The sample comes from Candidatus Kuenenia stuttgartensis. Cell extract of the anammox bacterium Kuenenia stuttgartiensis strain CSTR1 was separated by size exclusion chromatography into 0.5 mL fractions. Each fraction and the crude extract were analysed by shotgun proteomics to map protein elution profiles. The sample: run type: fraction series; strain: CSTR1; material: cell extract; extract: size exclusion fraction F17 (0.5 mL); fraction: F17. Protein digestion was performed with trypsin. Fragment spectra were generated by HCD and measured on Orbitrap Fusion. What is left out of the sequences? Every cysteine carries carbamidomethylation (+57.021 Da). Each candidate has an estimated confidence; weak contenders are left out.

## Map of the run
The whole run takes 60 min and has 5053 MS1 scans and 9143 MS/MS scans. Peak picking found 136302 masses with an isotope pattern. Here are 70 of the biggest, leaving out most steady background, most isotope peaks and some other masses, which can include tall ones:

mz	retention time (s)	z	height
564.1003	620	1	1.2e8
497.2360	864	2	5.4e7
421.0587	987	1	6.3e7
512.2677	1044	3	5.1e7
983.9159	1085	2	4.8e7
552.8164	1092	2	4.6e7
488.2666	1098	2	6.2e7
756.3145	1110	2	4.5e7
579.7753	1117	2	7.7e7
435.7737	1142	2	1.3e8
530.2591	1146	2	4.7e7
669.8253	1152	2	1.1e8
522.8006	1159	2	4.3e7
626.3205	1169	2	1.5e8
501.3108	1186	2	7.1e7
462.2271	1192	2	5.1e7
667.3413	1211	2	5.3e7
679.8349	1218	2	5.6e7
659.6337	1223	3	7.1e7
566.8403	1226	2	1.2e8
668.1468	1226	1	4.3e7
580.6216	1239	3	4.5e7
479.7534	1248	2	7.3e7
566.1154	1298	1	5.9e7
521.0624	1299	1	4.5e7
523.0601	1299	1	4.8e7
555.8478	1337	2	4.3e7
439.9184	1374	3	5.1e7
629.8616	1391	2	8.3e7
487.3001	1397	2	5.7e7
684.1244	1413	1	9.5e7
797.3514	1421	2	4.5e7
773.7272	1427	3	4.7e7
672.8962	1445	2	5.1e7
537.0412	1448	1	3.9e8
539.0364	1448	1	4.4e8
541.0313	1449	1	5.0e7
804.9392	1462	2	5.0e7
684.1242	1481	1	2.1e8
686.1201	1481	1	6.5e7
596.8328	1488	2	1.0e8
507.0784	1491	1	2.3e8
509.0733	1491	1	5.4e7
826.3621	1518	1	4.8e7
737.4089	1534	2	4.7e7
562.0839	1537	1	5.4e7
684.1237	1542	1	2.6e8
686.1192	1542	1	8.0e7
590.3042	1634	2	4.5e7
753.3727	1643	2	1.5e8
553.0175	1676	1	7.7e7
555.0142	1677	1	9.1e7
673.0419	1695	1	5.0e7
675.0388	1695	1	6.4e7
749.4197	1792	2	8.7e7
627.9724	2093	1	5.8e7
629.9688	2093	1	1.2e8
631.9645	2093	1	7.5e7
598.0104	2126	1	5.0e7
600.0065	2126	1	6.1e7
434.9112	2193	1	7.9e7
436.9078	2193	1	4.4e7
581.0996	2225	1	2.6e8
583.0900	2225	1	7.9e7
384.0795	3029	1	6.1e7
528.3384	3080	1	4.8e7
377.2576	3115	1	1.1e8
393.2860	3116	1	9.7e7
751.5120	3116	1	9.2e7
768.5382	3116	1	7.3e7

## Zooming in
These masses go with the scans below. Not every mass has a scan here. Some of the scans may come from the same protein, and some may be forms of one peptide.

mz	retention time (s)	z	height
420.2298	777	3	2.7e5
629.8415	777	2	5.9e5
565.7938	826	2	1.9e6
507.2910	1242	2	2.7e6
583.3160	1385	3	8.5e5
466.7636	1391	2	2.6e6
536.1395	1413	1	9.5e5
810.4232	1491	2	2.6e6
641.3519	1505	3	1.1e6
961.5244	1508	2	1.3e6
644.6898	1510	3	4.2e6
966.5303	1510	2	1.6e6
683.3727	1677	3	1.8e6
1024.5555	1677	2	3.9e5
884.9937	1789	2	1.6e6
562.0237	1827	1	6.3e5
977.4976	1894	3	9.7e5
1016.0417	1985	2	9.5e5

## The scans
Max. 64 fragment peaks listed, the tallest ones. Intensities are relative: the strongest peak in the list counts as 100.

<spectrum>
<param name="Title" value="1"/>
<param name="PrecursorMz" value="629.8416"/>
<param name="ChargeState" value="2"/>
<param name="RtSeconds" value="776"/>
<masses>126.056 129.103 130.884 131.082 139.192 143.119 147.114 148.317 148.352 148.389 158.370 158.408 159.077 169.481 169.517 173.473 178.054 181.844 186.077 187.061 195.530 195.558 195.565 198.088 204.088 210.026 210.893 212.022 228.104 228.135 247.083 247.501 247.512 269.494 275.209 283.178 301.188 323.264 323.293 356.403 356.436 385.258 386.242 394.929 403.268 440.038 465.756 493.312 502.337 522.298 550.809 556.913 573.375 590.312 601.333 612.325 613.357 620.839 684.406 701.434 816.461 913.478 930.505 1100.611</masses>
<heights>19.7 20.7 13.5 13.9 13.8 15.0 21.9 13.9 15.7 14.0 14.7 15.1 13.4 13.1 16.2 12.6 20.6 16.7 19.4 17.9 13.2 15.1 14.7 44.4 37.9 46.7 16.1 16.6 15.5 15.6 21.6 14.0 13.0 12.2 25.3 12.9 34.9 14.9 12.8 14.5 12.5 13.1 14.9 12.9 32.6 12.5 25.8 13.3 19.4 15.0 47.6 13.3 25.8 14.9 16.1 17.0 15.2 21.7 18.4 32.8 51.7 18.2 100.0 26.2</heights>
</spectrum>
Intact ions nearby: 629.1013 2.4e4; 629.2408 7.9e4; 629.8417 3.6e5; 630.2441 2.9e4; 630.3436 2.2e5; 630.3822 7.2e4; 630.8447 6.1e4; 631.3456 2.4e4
What each peak is:
- y1, 147.114
- y2, 275.209
- y3, 403.268
- y4, 502.337
- y5, 573.375
- y6, 701.434
- y7, 816.461
- y8, 930.505
- y8^2+, 465.756
- y9^2+, 522.298
- y10, 1100.611
- y10^2+, 550.809
- y11^2+, 601.333
- b2, 159.077
- y1-H2O, 129.103
- y3-H2O, 385.258
- y3-NH3, 386.242
- y6-NH3, 684.406
- y8-NH3, 913.478
- b3-H2O, 198.088
- a2, 131.082
- precursor-H2O^2+, 620.839
- internal-LN, 228.135
What it could be:
1. GTGLNDQAVQKK - secure
From: Nicotinate-nucleotide--dimethylbenzimidazole phosphoribosyltransferase (cobT, A0A6G7GN14, Kuenenia stuttgartiensis)

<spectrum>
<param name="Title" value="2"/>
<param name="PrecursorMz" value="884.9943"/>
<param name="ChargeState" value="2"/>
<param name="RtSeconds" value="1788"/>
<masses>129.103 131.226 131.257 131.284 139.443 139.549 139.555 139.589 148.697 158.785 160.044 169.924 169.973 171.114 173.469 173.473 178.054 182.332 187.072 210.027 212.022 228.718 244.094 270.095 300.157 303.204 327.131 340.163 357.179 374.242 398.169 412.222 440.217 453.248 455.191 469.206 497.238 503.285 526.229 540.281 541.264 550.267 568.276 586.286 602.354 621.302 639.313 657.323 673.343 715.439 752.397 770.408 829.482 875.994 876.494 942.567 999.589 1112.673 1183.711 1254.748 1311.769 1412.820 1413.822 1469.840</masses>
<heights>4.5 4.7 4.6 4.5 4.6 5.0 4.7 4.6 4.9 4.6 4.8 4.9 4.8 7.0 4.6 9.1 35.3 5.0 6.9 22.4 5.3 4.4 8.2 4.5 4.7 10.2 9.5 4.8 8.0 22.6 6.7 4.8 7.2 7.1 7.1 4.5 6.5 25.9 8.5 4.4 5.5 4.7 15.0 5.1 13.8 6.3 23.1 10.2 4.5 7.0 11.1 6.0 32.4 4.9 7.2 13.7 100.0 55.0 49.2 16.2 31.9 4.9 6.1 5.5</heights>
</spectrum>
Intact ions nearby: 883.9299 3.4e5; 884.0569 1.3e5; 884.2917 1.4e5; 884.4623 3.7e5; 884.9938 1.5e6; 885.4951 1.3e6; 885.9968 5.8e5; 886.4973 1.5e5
What each peak is:
- y3, 303.204
- y4, 374.242
- y5, 503.285
- y6, 602.354
- y7, 715.439
- y8, 829.482
- y9, 942.567
- y10, 999.589
- y11, 1112.673
- y12, 1183.711
- y13, 1254.748
- y14, 1311.769
- y15, 1412.820
- y16, 1469.840
- b2, 171.114
- b3, 300.157
- b4, 357.179
- b7, 586.286
- b8, 657.323
- b9, 770.408
- y1-H2O, 129.103
- b5-H2O, 440.217
- b6-H2O, 497.238
- b7-H2O, 568.276
- b8-H2O, 639.313
- b9-H2O, 752.397
- precursor-H2O^2+, 875.994
- internal-GE, 187.072
- internal-GEG, 244.094
- precursor-H2O^2+ M+1, 876.494
- y15 M+1, 1413.822
What it could be:
1. LGEGTGAALGINLVEAGVK - secure
From: Nicotinate-nucleotide--dimethylbenzimidazole phosphoribosyltransferase (cobT, A0A6G7GN14, Kuenenia stuttgartiensis)

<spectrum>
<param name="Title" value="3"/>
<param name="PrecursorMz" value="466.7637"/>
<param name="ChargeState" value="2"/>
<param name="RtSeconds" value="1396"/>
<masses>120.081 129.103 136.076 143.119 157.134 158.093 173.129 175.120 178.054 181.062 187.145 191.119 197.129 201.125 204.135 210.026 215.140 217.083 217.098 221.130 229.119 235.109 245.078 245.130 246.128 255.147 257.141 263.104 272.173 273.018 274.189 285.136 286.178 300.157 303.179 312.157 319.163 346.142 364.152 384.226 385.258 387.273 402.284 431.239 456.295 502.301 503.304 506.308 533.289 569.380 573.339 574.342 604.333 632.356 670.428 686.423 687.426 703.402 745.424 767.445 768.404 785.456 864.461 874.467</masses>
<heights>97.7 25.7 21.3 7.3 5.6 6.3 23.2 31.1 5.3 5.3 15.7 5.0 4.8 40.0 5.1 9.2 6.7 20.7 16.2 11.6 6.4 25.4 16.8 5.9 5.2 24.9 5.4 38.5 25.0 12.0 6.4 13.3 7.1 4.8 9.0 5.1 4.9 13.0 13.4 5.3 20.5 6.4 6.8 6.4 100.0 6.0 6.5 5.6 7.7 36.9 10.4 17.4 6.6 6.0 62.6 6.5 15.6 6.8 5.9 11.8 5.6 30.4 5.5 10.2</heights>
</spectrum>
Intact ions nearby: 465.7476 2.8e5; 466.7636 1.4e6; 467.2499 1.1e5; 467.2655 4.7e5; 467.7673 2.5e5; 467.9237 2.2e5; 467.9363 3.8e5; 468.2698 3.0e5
What each peak is:
- y1, 175.120
- y2, 272.173
- y3, 385.258
- y4, 456.295
- y5, 569.380
- y6, 670.428
- y7, 785.456
- b2, 263.104
- b3, 364.152
- y1-NH3, 158.093
- y2-NH3, 255.147
- y7-H2O, 767.445
- y7-H2O^2+, 384.226
- b3-H2O, 346.142
- a2, 235.109
- internal-TL-CO, 187.145
- internal-TL-H2O, 197.129
- internal-TL, 215.140
- internal-DT, 217.083
- internal-TLA, 286.178
- immonium F, 120.081
What it could be:
1. FDTLAIPR - secure
From: Nicotinate-nucleotide--dimethylbenzimidazole phosphoribosyltransferase (cobT, A0A6G7GN14, Kuenenia stuttgartiensis)

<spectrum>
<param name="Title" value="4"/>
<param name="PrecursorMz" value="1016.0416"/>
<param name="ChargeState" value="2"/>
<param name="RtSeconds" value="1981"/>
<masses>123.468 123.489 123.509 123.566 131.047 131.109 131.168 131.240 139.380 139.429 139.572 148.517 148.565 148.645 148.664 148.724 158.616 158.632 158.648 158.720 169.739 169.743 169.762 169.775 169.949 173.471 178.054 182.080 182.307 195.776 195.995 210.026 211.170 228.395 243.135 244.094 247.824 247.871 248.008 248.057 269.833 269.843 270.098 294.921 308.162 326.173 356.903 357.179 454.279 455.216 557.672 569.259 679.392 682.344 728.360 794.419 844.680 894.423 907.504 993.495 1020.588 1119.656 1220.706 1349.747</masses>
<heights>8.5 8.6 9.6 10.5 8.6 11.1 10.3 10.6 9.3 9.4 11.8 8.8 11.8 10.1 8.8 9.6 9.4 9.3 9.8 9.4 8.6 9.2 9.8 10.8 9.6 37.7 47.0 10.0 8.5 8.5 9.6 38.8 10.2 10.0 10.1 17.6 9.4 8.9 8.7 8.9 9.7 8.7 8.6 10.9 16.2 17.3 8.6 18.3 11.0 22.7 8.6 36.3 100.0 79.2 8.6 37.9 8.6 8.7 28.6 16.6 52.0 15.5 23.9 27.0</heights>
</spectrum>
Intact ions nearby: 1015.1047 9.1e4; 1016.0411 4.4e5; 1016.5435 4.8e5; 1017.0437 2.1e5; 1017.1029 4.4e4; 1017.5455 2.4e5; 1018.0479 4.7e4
What each peak is:
- y4, 454.279
- y6, 679.392
- y7, 794.419
- y8, 907.504
- y9, 1020.588
- y10, 1119.656
- y11, 1220.706
- y12, 1349.747
- b3, 326.173
- b4, 455.216
- b5, 569.259
- b6, 682.344
- b3-H2O, 308.162
- b8-H2O, 894.423
- b9-H2O, 993.495
- internal-IE, 243.135
- internal-EN, 244.094
- internal-IEN, 357.179
What it could be:
1. (pyro)-QTIENIETVLIDPQGHIK - secure
From: Nicotinate-nucleotide--dimethylbenzimidazole phosphoribosyltransferase (cobT, A0A6G7GN14, Kuenenia stuttgartiensis)

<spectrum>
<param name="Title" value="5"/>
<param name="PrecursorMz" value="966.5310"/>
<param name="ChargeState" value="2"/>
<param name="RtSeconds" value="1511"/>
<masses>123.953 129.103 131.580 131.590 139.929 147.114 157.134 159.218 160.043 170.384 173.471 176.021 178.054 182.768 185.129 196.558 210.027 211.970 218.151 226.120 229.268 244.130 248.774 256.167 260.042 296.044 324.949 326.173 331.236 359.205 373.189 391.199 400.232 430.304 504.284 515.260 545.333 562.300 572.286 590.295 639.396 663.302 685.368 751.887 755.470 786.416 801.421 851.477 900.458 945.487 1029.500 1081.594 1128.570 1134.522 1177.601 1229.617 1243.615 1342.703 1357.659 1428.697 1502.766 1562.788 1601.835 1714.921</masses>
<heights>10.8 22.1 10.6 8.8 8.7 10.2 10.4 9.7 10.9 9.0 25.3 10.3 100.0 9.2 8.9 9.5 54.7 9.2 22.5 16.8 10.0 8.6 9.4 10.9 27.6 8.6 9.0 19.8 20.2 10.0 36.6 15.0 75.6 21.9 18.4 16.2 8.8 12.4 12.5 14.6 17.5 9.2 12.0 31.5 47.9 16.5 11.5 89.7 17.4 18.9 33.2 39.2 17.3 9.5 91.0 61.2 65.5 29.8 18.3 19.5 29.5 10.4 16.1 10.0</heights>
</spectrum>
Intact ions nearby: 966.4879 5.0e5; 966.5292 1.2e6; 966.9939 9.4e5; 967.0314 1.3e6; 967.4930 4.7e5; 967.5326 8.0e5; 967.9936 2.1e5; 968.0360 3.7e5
What each peak is:
- y1, 147.114
- y2, 218.151
- y3, 331.236
- y4, 430.304
- y5, 545.333
- y7, 755.470
- y10, 1081.594
- b2, 185.129
- b3, 256.167
- b6, 639.396
- b8, 851.477
- b11, 1177.601
- b14, 1502.766
- b14^2+, 751.887
- b15, 1601.835
- b15^2+, 801.421
- b16, 1714.921
- y1-H2O, 129.103
- y11-NH3^2+, 590.295
- b13-H2O^2+, 685.368
- a2, 157.134
- internal-DPI, 326.173
What it could be:
1. AIAINRPDPNDPIDVLAK - secure
From: Nicotinate-nucleotide--dimethylbenzimidazole phosphoribosyltransferase (cobT, A0A6G7GN14, Kuenenia stuttgartiensis)
Likely interfering peptide: ALGGAGYITVENTAVDPAGR/2 at m/z 966.50, with y4 400.232, y5 515.260, y8 786.416, y9 900.458, y10 1029.500, y11 1128.570, y12 1229.617, y13 1342.703, y15 1562.788

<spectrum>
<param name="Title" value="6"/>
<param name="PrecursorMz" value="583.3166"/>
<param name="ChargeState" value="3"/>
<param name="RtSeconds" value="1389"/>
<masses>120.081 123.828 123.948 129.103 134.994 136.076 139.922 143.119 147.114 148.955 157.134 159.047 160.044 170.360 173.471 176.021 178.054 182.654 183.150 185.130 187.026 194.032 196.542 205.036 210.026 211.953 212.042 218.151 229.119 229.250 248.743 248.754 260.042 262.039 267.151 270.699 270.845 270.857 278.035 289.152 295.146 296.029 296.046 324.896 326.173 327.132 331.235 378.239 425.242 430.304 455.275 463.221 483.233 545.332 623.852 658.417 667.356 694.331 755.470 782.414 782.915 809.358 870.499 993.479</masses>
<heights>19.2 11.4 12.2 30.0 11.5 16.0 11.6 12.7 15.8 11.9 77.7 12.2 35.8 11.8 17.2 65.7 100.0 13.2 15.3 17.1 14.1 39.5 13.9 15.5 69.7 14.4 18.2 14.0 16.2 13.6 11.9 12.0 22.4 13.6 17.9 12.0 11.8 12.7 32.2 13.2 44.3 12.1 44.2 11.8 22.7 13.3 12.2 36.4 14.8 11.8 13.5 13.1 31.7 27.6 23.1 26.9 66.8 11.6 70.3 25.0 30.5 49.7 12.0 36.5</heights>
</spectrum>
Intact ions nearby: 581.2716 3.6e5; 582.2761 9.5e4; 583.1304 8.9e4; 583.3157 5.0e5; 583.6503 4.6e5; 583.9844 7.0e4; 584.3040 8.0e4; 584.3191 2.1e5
Compared with scan 5, the neutral mass is about 184.12 Da lighter. Recurring here: that scan's b2, y1, y2, y3, y4, y5 and y7. Moved by the same mass: scan 5's b6 to 455.275 (b4 here), b8 to 667.356 (b6 here), b11 to 993.479 (b9 here).
What each peak is:
- y1, 147.114
- y2, 218.151
- y3, 331.235
- y4, 430.304
- y5, 545.332
- y6, 658.417
- y7, 755.470
- y7^2+, 378.239
- y8, 870.499
- y14^2+, 782.414
- b2, 185.130
- b4, 455.275
- b6, 667.356
- b9, 993.479
- y1-H2O, 129.103
- a2, 157.134
- internal-DPI, 326.173
- internal-DPN, 327.132
- internal-PIDV, 425.242
- internal-NRPD, 483.233
- y14^2+ M+1, 782.915
What it could be:
1. AINRPDPNDPIDVLAK - secure
From: Nicotinate-nucleotide--dimethylbenzimidazole phosphoribosyltransferase (cobT, A0A6G7GN14, Kuenenia stuttgartiensis)

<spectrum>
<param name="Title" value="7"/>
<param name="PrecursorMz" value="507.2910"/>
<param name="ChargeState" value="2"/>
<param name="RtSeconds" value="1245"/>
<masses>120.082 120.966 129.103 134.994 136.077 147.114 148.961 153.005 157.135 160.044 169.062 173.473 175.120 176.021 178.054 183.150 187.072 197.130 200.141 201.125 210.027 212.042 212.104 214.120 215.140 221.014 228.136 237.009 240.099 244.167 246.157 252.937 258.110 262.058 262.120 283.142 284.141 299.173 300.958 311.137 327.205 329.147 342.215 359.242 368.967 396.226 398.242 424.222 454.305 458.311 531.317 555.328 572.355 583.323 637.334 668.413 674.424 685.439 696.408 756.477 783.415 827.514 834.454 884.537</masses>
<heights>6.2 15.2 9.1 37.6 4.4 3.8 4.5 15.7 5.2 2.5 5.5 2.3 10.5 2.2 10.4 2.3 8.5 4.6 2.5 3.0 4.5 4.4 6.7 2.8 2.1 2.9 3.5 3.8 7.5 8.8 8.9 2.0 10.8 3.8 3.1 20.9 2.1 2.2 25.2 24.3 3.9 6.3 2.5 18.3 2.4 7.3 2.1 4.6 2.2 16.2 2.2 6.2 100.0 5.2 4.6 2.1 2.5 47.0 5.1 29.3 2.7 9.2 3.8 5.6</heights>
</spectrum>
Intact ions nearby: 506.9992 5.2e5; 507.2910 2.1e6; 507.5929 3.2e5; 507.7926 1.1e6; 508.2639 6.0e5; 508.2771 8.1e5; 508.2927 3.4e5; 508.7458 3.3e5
What each peak is:
- y1, 175.120
- y2, 246.157
- y3, 359.242
- y4, 458.311
- y5, 572.355
- y6, 685.439
- y7, 756.477
- y8, 827.514
- y9, 884.537
- b2, 187.072
- b3, 258.110
- b4, 329.147
- y3-NH3, 342.215
- y5-NH3, 555.328
- y6-NH3, 668.413
- b2-H2O, 169.062
- b3-H2O, 240.099
- b4-H2O, 311.137
- b5-H2O, 424.222
- b7-H2O, 637.334
- internal-IN-CO, 200.141
- internal-NV, 214.120
- internal-IN, 228.136
- internal-AIN, 299.173
- internal-INV, 327.205
- internal-AINV, 398.242
What it could be:
1. EGAAINVLAR - secure
From: Nicotinate-nucleotide--dimethylbenzimidazole phosphoribosyltransferase (cobT, A0A6G7GN14, Kuenenia stuttgartiensis)

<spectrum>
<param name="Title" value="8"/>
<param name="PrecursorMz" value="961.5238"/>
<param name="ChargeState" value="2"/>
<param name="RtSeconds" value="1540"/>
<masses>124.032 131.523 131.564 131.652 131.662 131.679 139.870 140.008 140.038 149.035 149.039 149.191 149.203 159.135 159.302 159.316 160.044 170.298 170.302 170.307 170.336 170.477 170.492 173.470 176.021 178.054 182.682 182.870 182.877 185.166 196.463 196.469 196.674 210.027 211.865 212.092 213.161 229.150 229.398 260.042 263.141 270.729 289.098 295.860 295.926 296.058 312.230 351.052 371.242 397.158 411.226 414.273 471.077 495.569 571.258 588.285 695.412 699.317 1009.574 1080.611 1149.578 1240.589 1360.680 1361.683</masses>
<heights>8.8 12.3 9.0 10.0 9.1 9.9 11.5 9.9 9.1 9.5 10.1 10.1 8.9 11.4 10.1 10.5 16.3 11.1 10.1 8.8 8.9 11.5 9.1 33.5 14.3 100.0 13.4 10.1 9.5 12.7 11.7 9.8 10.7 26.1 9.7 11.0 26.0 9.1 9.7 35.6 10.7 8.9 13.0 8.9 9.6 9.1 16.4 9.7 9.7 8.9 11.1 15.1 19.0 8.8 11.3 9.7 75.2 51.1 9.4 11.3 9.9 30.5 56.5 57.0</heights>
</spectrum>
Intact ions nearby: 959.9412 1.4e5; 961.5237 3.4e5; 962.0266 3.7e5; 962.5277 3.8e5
What each peak is:
- y4, 414.273
- y7, 695.412
- y10, 1009.574
- y11, 1080.611
- b2, 213.161
- b3, 312.230
- a2, 185.166
What it could be:
1. VIVVDCGVASNIPPSPGLK - probable
From: Nicotinate-nucleotide--dimethylbenzimidazole phosphoribosyltransferase (cobT, A0A6G7GN14, Kuenenia stuttgartiensis)

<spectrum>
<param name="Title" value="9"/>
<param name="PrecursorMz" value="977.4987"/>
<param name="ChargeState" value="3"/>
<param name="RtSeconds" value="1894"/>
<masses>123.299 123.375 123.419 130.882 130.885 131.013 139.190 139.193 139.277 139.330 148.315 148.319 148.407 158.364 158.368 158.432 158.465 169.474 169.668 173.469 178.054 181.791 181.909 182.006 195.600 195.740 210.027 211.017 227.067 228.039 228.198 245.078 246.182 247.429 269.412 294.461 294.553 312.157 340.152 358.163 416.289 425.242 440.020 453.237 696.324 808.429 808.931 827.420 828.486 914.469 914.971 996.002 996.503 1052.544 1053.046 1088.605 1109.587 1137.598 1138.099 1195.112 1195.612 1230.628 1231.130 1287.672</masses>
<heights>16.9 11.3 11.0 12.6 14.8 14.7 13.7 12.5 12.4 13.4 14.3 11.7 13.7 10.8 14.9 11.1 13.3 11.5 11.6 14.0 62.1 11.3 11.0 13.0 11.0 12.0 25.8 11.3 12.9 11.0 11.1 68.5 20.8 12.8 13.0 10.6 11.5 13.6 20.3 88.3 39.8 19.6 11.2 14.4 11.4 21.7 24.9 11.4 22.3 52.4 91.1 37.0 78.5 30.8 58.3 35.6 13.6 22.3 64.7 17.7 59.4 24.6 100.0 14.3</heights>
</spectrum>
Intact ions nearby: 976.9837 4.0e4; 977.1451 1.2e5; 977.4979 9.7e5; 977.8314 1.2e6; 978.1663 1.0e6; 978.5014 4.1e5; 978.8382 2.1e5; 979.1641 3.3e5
What each peak is:
- y2, 246.182
- y4, 416.289
- y8, 828.486
- y10, 1088.605
- y15^2+, 808.429
- y17^2+, 914.469
- y18^2+, 996.002
- y19^2+, 1052.544
- y21^2+, 1137.598
- y22^2+, 1195.112
- y23^2+, 1230.628
- b2, 245.078
- b3, 358.163
- b8, 827.420
- b2-H2O, 227.067
- b3-H2O, 340.152
- b4-H2O, 453.237
- b7-H2O, 696.324
- y15^2+ M+1, 808.931
- y17^2+ M+1, 914.971
- y18^2+ M+1, 996.503
- y19^2+ M+1, 1053.046
What it could be:
1. EDLIADGLLYPDAANRDPYPLSDGIVK - secure
From: Putative hydroxylamine oxidoreductase hao (hao_2, A0A2C9CG41, Kuenenia stuttgartiensis)

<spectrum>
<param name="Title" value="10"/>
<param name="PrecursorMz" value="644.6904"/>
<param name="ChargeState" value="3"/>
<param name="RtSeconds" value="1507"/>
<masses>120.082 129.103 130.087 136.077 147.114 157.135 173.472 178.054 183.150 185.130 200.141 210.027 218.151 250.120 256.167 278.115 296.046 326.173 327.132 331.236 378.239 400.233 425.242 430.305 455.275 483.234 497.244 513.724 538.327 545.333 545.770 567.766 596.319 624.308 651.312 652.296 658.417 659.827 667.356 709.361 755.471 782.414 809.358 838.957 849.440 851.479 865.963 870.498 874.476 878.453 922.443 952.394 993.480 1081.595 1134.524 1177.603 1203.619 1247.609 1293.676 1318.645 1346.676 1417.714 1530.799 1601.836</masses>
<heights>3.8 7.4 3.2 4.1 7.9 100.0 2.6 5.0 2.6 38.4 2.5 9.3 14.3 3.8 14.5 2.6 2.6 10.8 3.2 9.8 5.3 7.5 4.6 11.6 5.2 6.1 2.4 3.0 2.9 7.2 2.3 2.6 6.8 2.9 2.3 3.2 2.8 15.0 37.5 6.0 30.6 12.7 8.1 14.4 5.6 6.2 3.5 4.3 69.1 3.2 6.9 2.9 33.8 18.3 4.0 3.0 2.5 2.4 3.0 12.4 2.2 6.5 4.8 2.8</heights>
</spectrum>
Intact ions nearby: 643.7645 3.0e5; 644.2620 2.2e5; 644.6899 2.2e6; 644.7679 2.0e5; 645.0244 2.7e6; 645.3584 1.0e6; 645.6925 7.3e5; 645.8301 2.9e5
Same neutral mass as scan 5, in a different charge state and at about the same time. The peaks in common include scan 5's b15, y1, y2, y3, y4, y5, y7 and y10.
What each peak is:
- y1, 147.114
- y2, 218.151
- y3, 331.236
- y4, 430.305
- y5, 545.333
- y6, 658.417
- y7, 755.471
- y7^2+, 378.239
- y8, 870.498
- y10, 1081.595
- y12, 1293.676
- y14^2+, 782.414
- y15^2+, 838.957
- y16^2+, 874.476
- b2, 185.130
- b3, 256.167
- b8, 851.479
- b11, 1177.603
- b15, 1601.836
- y1-H2O, 129.103
- y1-NH3, 130.087
- y2-H2O, 200.141
- y16-NH3^2+, 865.963
- a2, 157.135
- internal-DPI, 326.173
- internal-DPN, 327.132
- internal-PIDV, 425.242
- internal-AINR, 455.275
- internal-NRPD, 483.234
- internal-PIDVL, 538.327
- internal-PNDPID, 652.296
What it could be:
1. AIAINRPDPNDPIDVLAK - secure
From: Nicotinate-nucleotide--dimethylbenzimidazole phosphoribosyltransferase (cobT, A0A6G7GN14, Kuenenia stuttgartiensis)

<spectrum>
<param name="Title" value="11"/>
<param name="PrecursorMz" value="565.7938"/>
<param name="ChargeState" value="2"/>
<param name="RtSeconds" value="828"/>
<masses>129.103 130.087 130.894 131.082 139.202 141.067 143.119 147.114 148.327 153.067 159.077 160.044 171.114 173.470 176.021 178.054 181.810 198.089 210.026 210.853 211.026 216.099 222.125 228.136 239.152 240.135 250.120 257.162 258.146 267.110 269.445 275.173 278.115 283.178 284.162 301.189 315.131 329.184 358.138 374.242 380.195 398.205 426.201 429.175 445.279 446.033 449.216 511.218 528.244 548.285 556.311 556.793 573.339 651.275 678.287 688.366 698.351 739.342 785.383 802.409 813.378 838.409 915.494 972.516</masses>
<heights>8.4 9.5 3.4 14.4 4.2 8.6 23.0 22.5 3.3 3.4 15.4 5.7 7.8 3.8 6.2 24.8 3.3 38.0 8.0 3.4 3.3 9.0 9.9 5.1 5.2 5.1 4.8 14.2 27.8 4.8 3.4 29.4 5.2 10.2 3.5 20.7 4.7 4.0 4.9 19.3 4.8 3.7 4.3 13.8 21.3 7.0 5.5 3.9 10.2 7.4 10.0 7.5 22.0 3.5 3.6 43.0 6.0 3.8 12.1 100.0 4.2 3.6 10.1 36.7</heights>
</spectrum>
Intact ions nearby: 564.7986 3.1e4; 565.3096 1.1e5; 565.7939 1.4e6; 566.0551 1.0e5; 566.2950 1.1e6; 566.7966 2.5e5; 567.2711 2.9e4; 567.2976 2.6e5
Relative to scan 1, this peptide measures about 128.10 Da lighter. Recurring here: that scan's b2 and y1. Moved by the same mass: that scan's y3 to 275.173 (y2 here), y4 to 374.242 (y3 here), y5 to 445.279 (y4 here), y6 to 573.339 (y5 here), y7 to 688.366 (y6 here).
What each peak is:
- y1, 147.114
- y2, 275.173
- y3, 374.242
- y4, 445.279
- y5, 573.339
- y6, 688.366
- y7, 802.409
- y8, 915.494
- y9, 972.516
- b2, 159.077
- b3, 216.099
- b4, 329.184
- y1-H2O, 129.103
- y1-NH3, 130.087
- y2-H2O, 257.162
- y2-NH3, 258.146
- y5-NH3, 556.311
- y7-NH3, 785.383
- b2-H2O, 141.067
- b3-H2O, 198.089
- b5-NH3, 426.201
- b8-H2O, 739.342
- b9-H2O, 838.409
- a2, 131.082
- a4, 301.189
- precursor-H2O^2+, 556.793
- internal-GL-CO, 143.119
- internal-GL, 171.114
- internal-LN, 228.136
- internal-DQA, 315.131
- internal-NDQ, 358.138
- internal-NDQA, 429.175
What it could be:
1. GTGLNDQAVQK - secure
From: Nicotinate-nucleotide--dimethylbenzimidazole phosphoribosyltransferase (cobT, A0A6G7GN14, Kuenenia stuttgartiensis)

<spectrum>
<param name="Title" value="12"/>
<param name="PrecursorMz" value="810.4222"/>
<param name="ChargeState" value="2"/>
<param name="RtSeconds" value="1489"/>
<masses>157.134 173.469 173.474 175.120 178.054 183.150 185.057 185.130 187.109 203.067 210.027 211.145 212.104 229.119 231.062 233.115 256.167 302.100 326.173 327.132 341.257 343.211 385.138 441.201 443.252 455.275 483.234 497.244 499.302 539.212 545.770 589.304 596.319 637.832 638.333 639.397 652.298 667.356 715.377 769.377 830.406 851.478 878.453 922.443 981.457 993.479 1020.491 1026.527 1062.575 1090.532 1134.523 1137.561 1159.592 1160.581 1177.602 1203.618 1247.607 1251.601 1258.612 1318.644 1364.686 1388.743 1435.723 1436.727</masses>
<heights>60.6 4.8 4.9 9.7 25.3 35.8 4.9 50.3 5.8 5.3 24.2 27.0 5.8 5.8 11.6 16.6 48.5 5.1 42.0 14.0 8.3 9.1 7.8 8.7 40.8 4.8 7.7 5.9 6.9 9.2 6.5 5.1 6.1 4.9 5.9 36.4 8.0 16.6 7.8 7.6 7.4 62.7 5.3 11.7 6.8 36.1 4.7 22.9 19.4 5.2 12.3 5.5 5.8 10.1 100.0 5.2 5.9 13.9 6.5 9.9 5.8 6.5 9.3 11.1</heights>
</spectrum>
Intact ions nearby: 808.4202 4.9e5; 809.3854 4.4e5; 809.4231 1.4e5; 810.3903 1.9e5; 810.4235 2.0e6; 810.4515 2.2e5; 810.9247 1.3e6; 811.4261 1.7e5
Compared with scan 5, the neutral mass is about 312.22 Da lighter. Shared peaks include that scan's b2, b3, b6, b8 and b11. Moved by the same mass: that scan's y5 to 233.115 (y2 here), y7 to 443.252 (y4 here), y10 to 769.377 (y7 here).
What each peak is:
- y2, 233.115
- y4, 443.252
- y7, 769.377
- y9, 981.457
- y10, 1137.561
- y11, 1251.601
- y12, 1364.686
- y13, 1435.723
- b2, 185.130
- b3, 256.167
- b6, 639.397
- b8, 851.478
- b10, 1062.575
- b11, 1177.602
- b11^2+, 589.304
- b12^2+, 637.832
- b11-H2O, 1159.592
- b11-NH3, 1160.581
- a2, 157.134
- internal-PI-CO, 183.150
- internal-PI, 211.145
- internal-PN, 212.104
- internal-ID, 229.119
- internal-DPI, 326.173
- internal-DPN, 327.132
- internal-DPID, 441.201
- internal-AINR, 455.275
- internal-NRPD, 483.234
- internal-PDPND, 539.212
- internal-PNDPID, 652.298
- b12^2+ M+1, 638.333
- y13 M+1, 1436.727
What it could be:
1. AIAINRPDPNDPIDV - secure
From: Nicotinate-nucleotide--dimethylbenzimidazole phosphoribosyltransferase (cobT, A0A6G7GN14, Kuenenia stuttgartiensis)

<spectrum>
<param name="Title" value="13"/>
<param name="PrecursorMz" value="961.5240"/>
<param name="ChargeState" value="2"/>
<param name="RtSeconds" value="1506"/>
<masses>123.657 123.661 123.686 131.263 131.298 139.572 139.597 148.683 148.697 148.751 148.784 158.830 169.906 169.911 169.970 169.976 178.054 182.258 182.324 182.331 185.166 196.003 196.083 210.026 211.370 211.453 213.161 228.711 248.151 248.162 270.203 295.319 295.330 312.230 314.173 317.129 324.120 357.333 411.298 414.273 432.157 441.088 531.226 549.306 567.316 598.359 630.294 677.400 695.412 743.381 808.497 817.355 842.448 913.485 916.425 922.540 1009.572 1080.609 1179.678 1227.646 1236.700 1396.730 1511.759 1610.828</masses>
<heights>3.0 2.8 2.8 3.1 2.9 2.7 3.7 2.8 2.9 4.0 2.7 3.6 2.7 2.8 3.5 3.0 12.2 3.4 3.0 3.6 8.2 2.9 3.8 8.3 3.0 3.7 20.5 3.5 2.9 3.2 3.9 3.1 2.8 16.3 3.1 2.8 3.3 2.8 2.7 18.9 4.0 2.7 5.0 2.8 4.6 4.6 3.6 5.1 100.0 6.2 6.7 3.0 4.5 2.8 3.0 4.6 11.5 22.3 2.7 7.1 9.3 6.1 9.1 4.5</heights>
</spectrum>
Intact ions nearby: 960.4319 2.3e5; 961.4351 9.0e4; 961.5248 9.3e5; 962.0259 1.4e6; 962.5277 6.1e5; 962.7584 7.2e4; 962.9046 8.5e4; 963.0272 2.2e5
Same precursor as scan 8. The peaks in common include scan 8's b2, b3, y4, y7, y10 and y11.
What each peak is:
- y4, 414.273
- y6, 598.359
- y7, 695.412
- y8, 808.497
- y9, 922.540
- y10, 1009.572
- y11, 1080.609
- y12, 1179.678
- y13, 1236.700
- y14, 1396.730
- y15, 1511.759
- y16, 1610.828
- b2, 213.161
- b3, 312.230
- b4, 411.298
- b7, 743.381
- b8, 842.448
- b9, 913.485
- b12, 1227.646
- y7-H2O, 677.400
- a2, 185.166
- internal-VVD, 314.173
- internal-CGV, 317.129
- internal-VDCG, 432.157
- internal-PPSPGL, 549.306
What it could be:
1. VIVVDCGVASNIPPSPGLK - secure
From: Nicotinate-nucleotide--dimethylbenzimidazole phosphoribosyltransferase (cobT, A0A6G7GN14, Kuenenia stuttgartiensis)

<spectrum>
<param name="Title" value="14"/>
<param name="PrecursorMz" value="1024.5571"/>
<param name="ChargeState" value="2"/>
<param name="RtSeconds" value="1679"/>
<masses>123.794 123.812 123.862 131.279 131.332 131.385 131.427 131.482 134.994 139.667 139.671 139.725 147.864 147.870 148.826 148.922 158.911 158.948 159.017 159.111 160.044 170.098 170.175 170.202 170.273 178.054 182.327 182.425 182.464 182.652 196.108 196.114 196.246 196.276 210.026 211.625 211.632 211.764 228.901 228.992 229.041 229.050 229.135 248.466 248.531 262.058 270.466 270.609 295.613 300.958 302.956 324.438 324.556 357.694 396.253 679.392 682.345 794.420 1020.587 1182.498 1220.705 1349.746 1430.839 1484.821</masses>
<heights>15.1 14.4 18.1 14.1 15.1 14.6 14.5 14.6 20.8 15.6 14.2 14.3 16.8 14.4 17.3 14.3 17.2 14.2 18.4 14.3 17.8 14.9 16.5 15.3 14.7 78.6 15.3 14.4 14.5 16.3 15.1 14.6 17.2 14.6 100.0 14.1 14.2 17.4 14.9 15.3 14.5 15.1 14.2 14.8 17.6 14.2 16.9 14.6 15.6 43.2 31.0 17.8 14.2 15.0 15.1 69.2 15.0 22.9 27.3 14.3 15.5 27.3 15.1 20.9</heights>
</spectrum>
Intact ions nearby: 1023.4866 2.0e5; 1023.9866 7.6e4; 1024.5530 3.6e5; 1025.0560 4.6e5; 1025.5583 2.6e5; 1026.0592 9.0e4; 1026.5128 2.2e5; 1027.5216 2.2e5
Compared with scan 4, the neutral mass is about 17.03 Da heavier. Recurring here: scan 4's y6, y7, y9, y11 and y12.
What each peak is:
- y6, 679.392
- y7, 794.420
- y9, 1020.587
- y11, 1220.705
- y12, 1349.746
- b6-NH3, 682.345
What it could be:
1. QTIENIETVLIDPQGHIK - probable
From: Nicotinate-nucleotide--dimethylbenzimidazole phosphoribosyltransferase (cobT, A0A6G7GN14, Kuenenia stuttgartiensis)

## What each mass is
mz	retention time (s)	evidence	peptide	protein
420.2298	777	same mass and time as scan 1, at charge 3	GTGLNDQAVQKK	cobT
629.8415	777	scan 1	GTGLNDQAVQKK	cobT
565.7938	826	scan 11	GTGLNDQAVQK	cobT
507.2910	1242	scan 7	EGAAINVLAR	cobT
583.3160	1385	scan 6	AINRPDPNDPIDVLAK	cobT
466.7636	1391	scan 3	FDTLAIPR	cobT
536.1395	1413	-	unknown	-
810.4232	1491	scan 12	AIAINRPDPNDPIDV	cobT
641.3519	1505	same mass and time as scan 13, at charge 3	VIVVDCGVASNIPPSPGLK	cobT
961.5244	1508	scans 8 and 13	VIVVDCGVASNIPPSPGLK	cobT
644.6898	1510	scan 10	AIAINRPDPNDPIDVLAK	cobT
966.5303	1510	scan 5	AIAINRPDPNDPIDVLAK	cobT
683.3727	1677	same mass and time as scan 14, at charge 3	QTIENIETVLIDPQGHIK	cobT
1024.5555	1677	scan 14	QTIENIETVLIDPQGHIK	cobT
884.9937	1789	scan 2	LGEGTGAALGINLVEAGVK	cobT
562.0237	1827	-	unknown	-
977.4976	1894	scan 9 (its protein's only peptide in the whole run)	EDLIADGLLYPDAANRDPYPLSDGIVK	Putative hydroxylamine oxidoreductase hao (A0A2C9CG41) (rests on one peptide)
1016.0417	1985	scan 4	(pyro)-QTIENIETVLIDPQGHIK	cobT

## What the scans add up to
- Scans 1, 2, 3, 4, 5, 6, 7, 8, 10, 11, 12, 13 and 14: 10 peptides of Nicotinate-nucleotide--dimethylbenzimidazole phosphoribosyltransferase (cobT, A0A6G7GN14, Kuenenia stuttgartiensis). These scans cover residues 13-30, 33-40, 101-110, 116-134, 210-221, 228-245 and 323-341 of its 359 residues.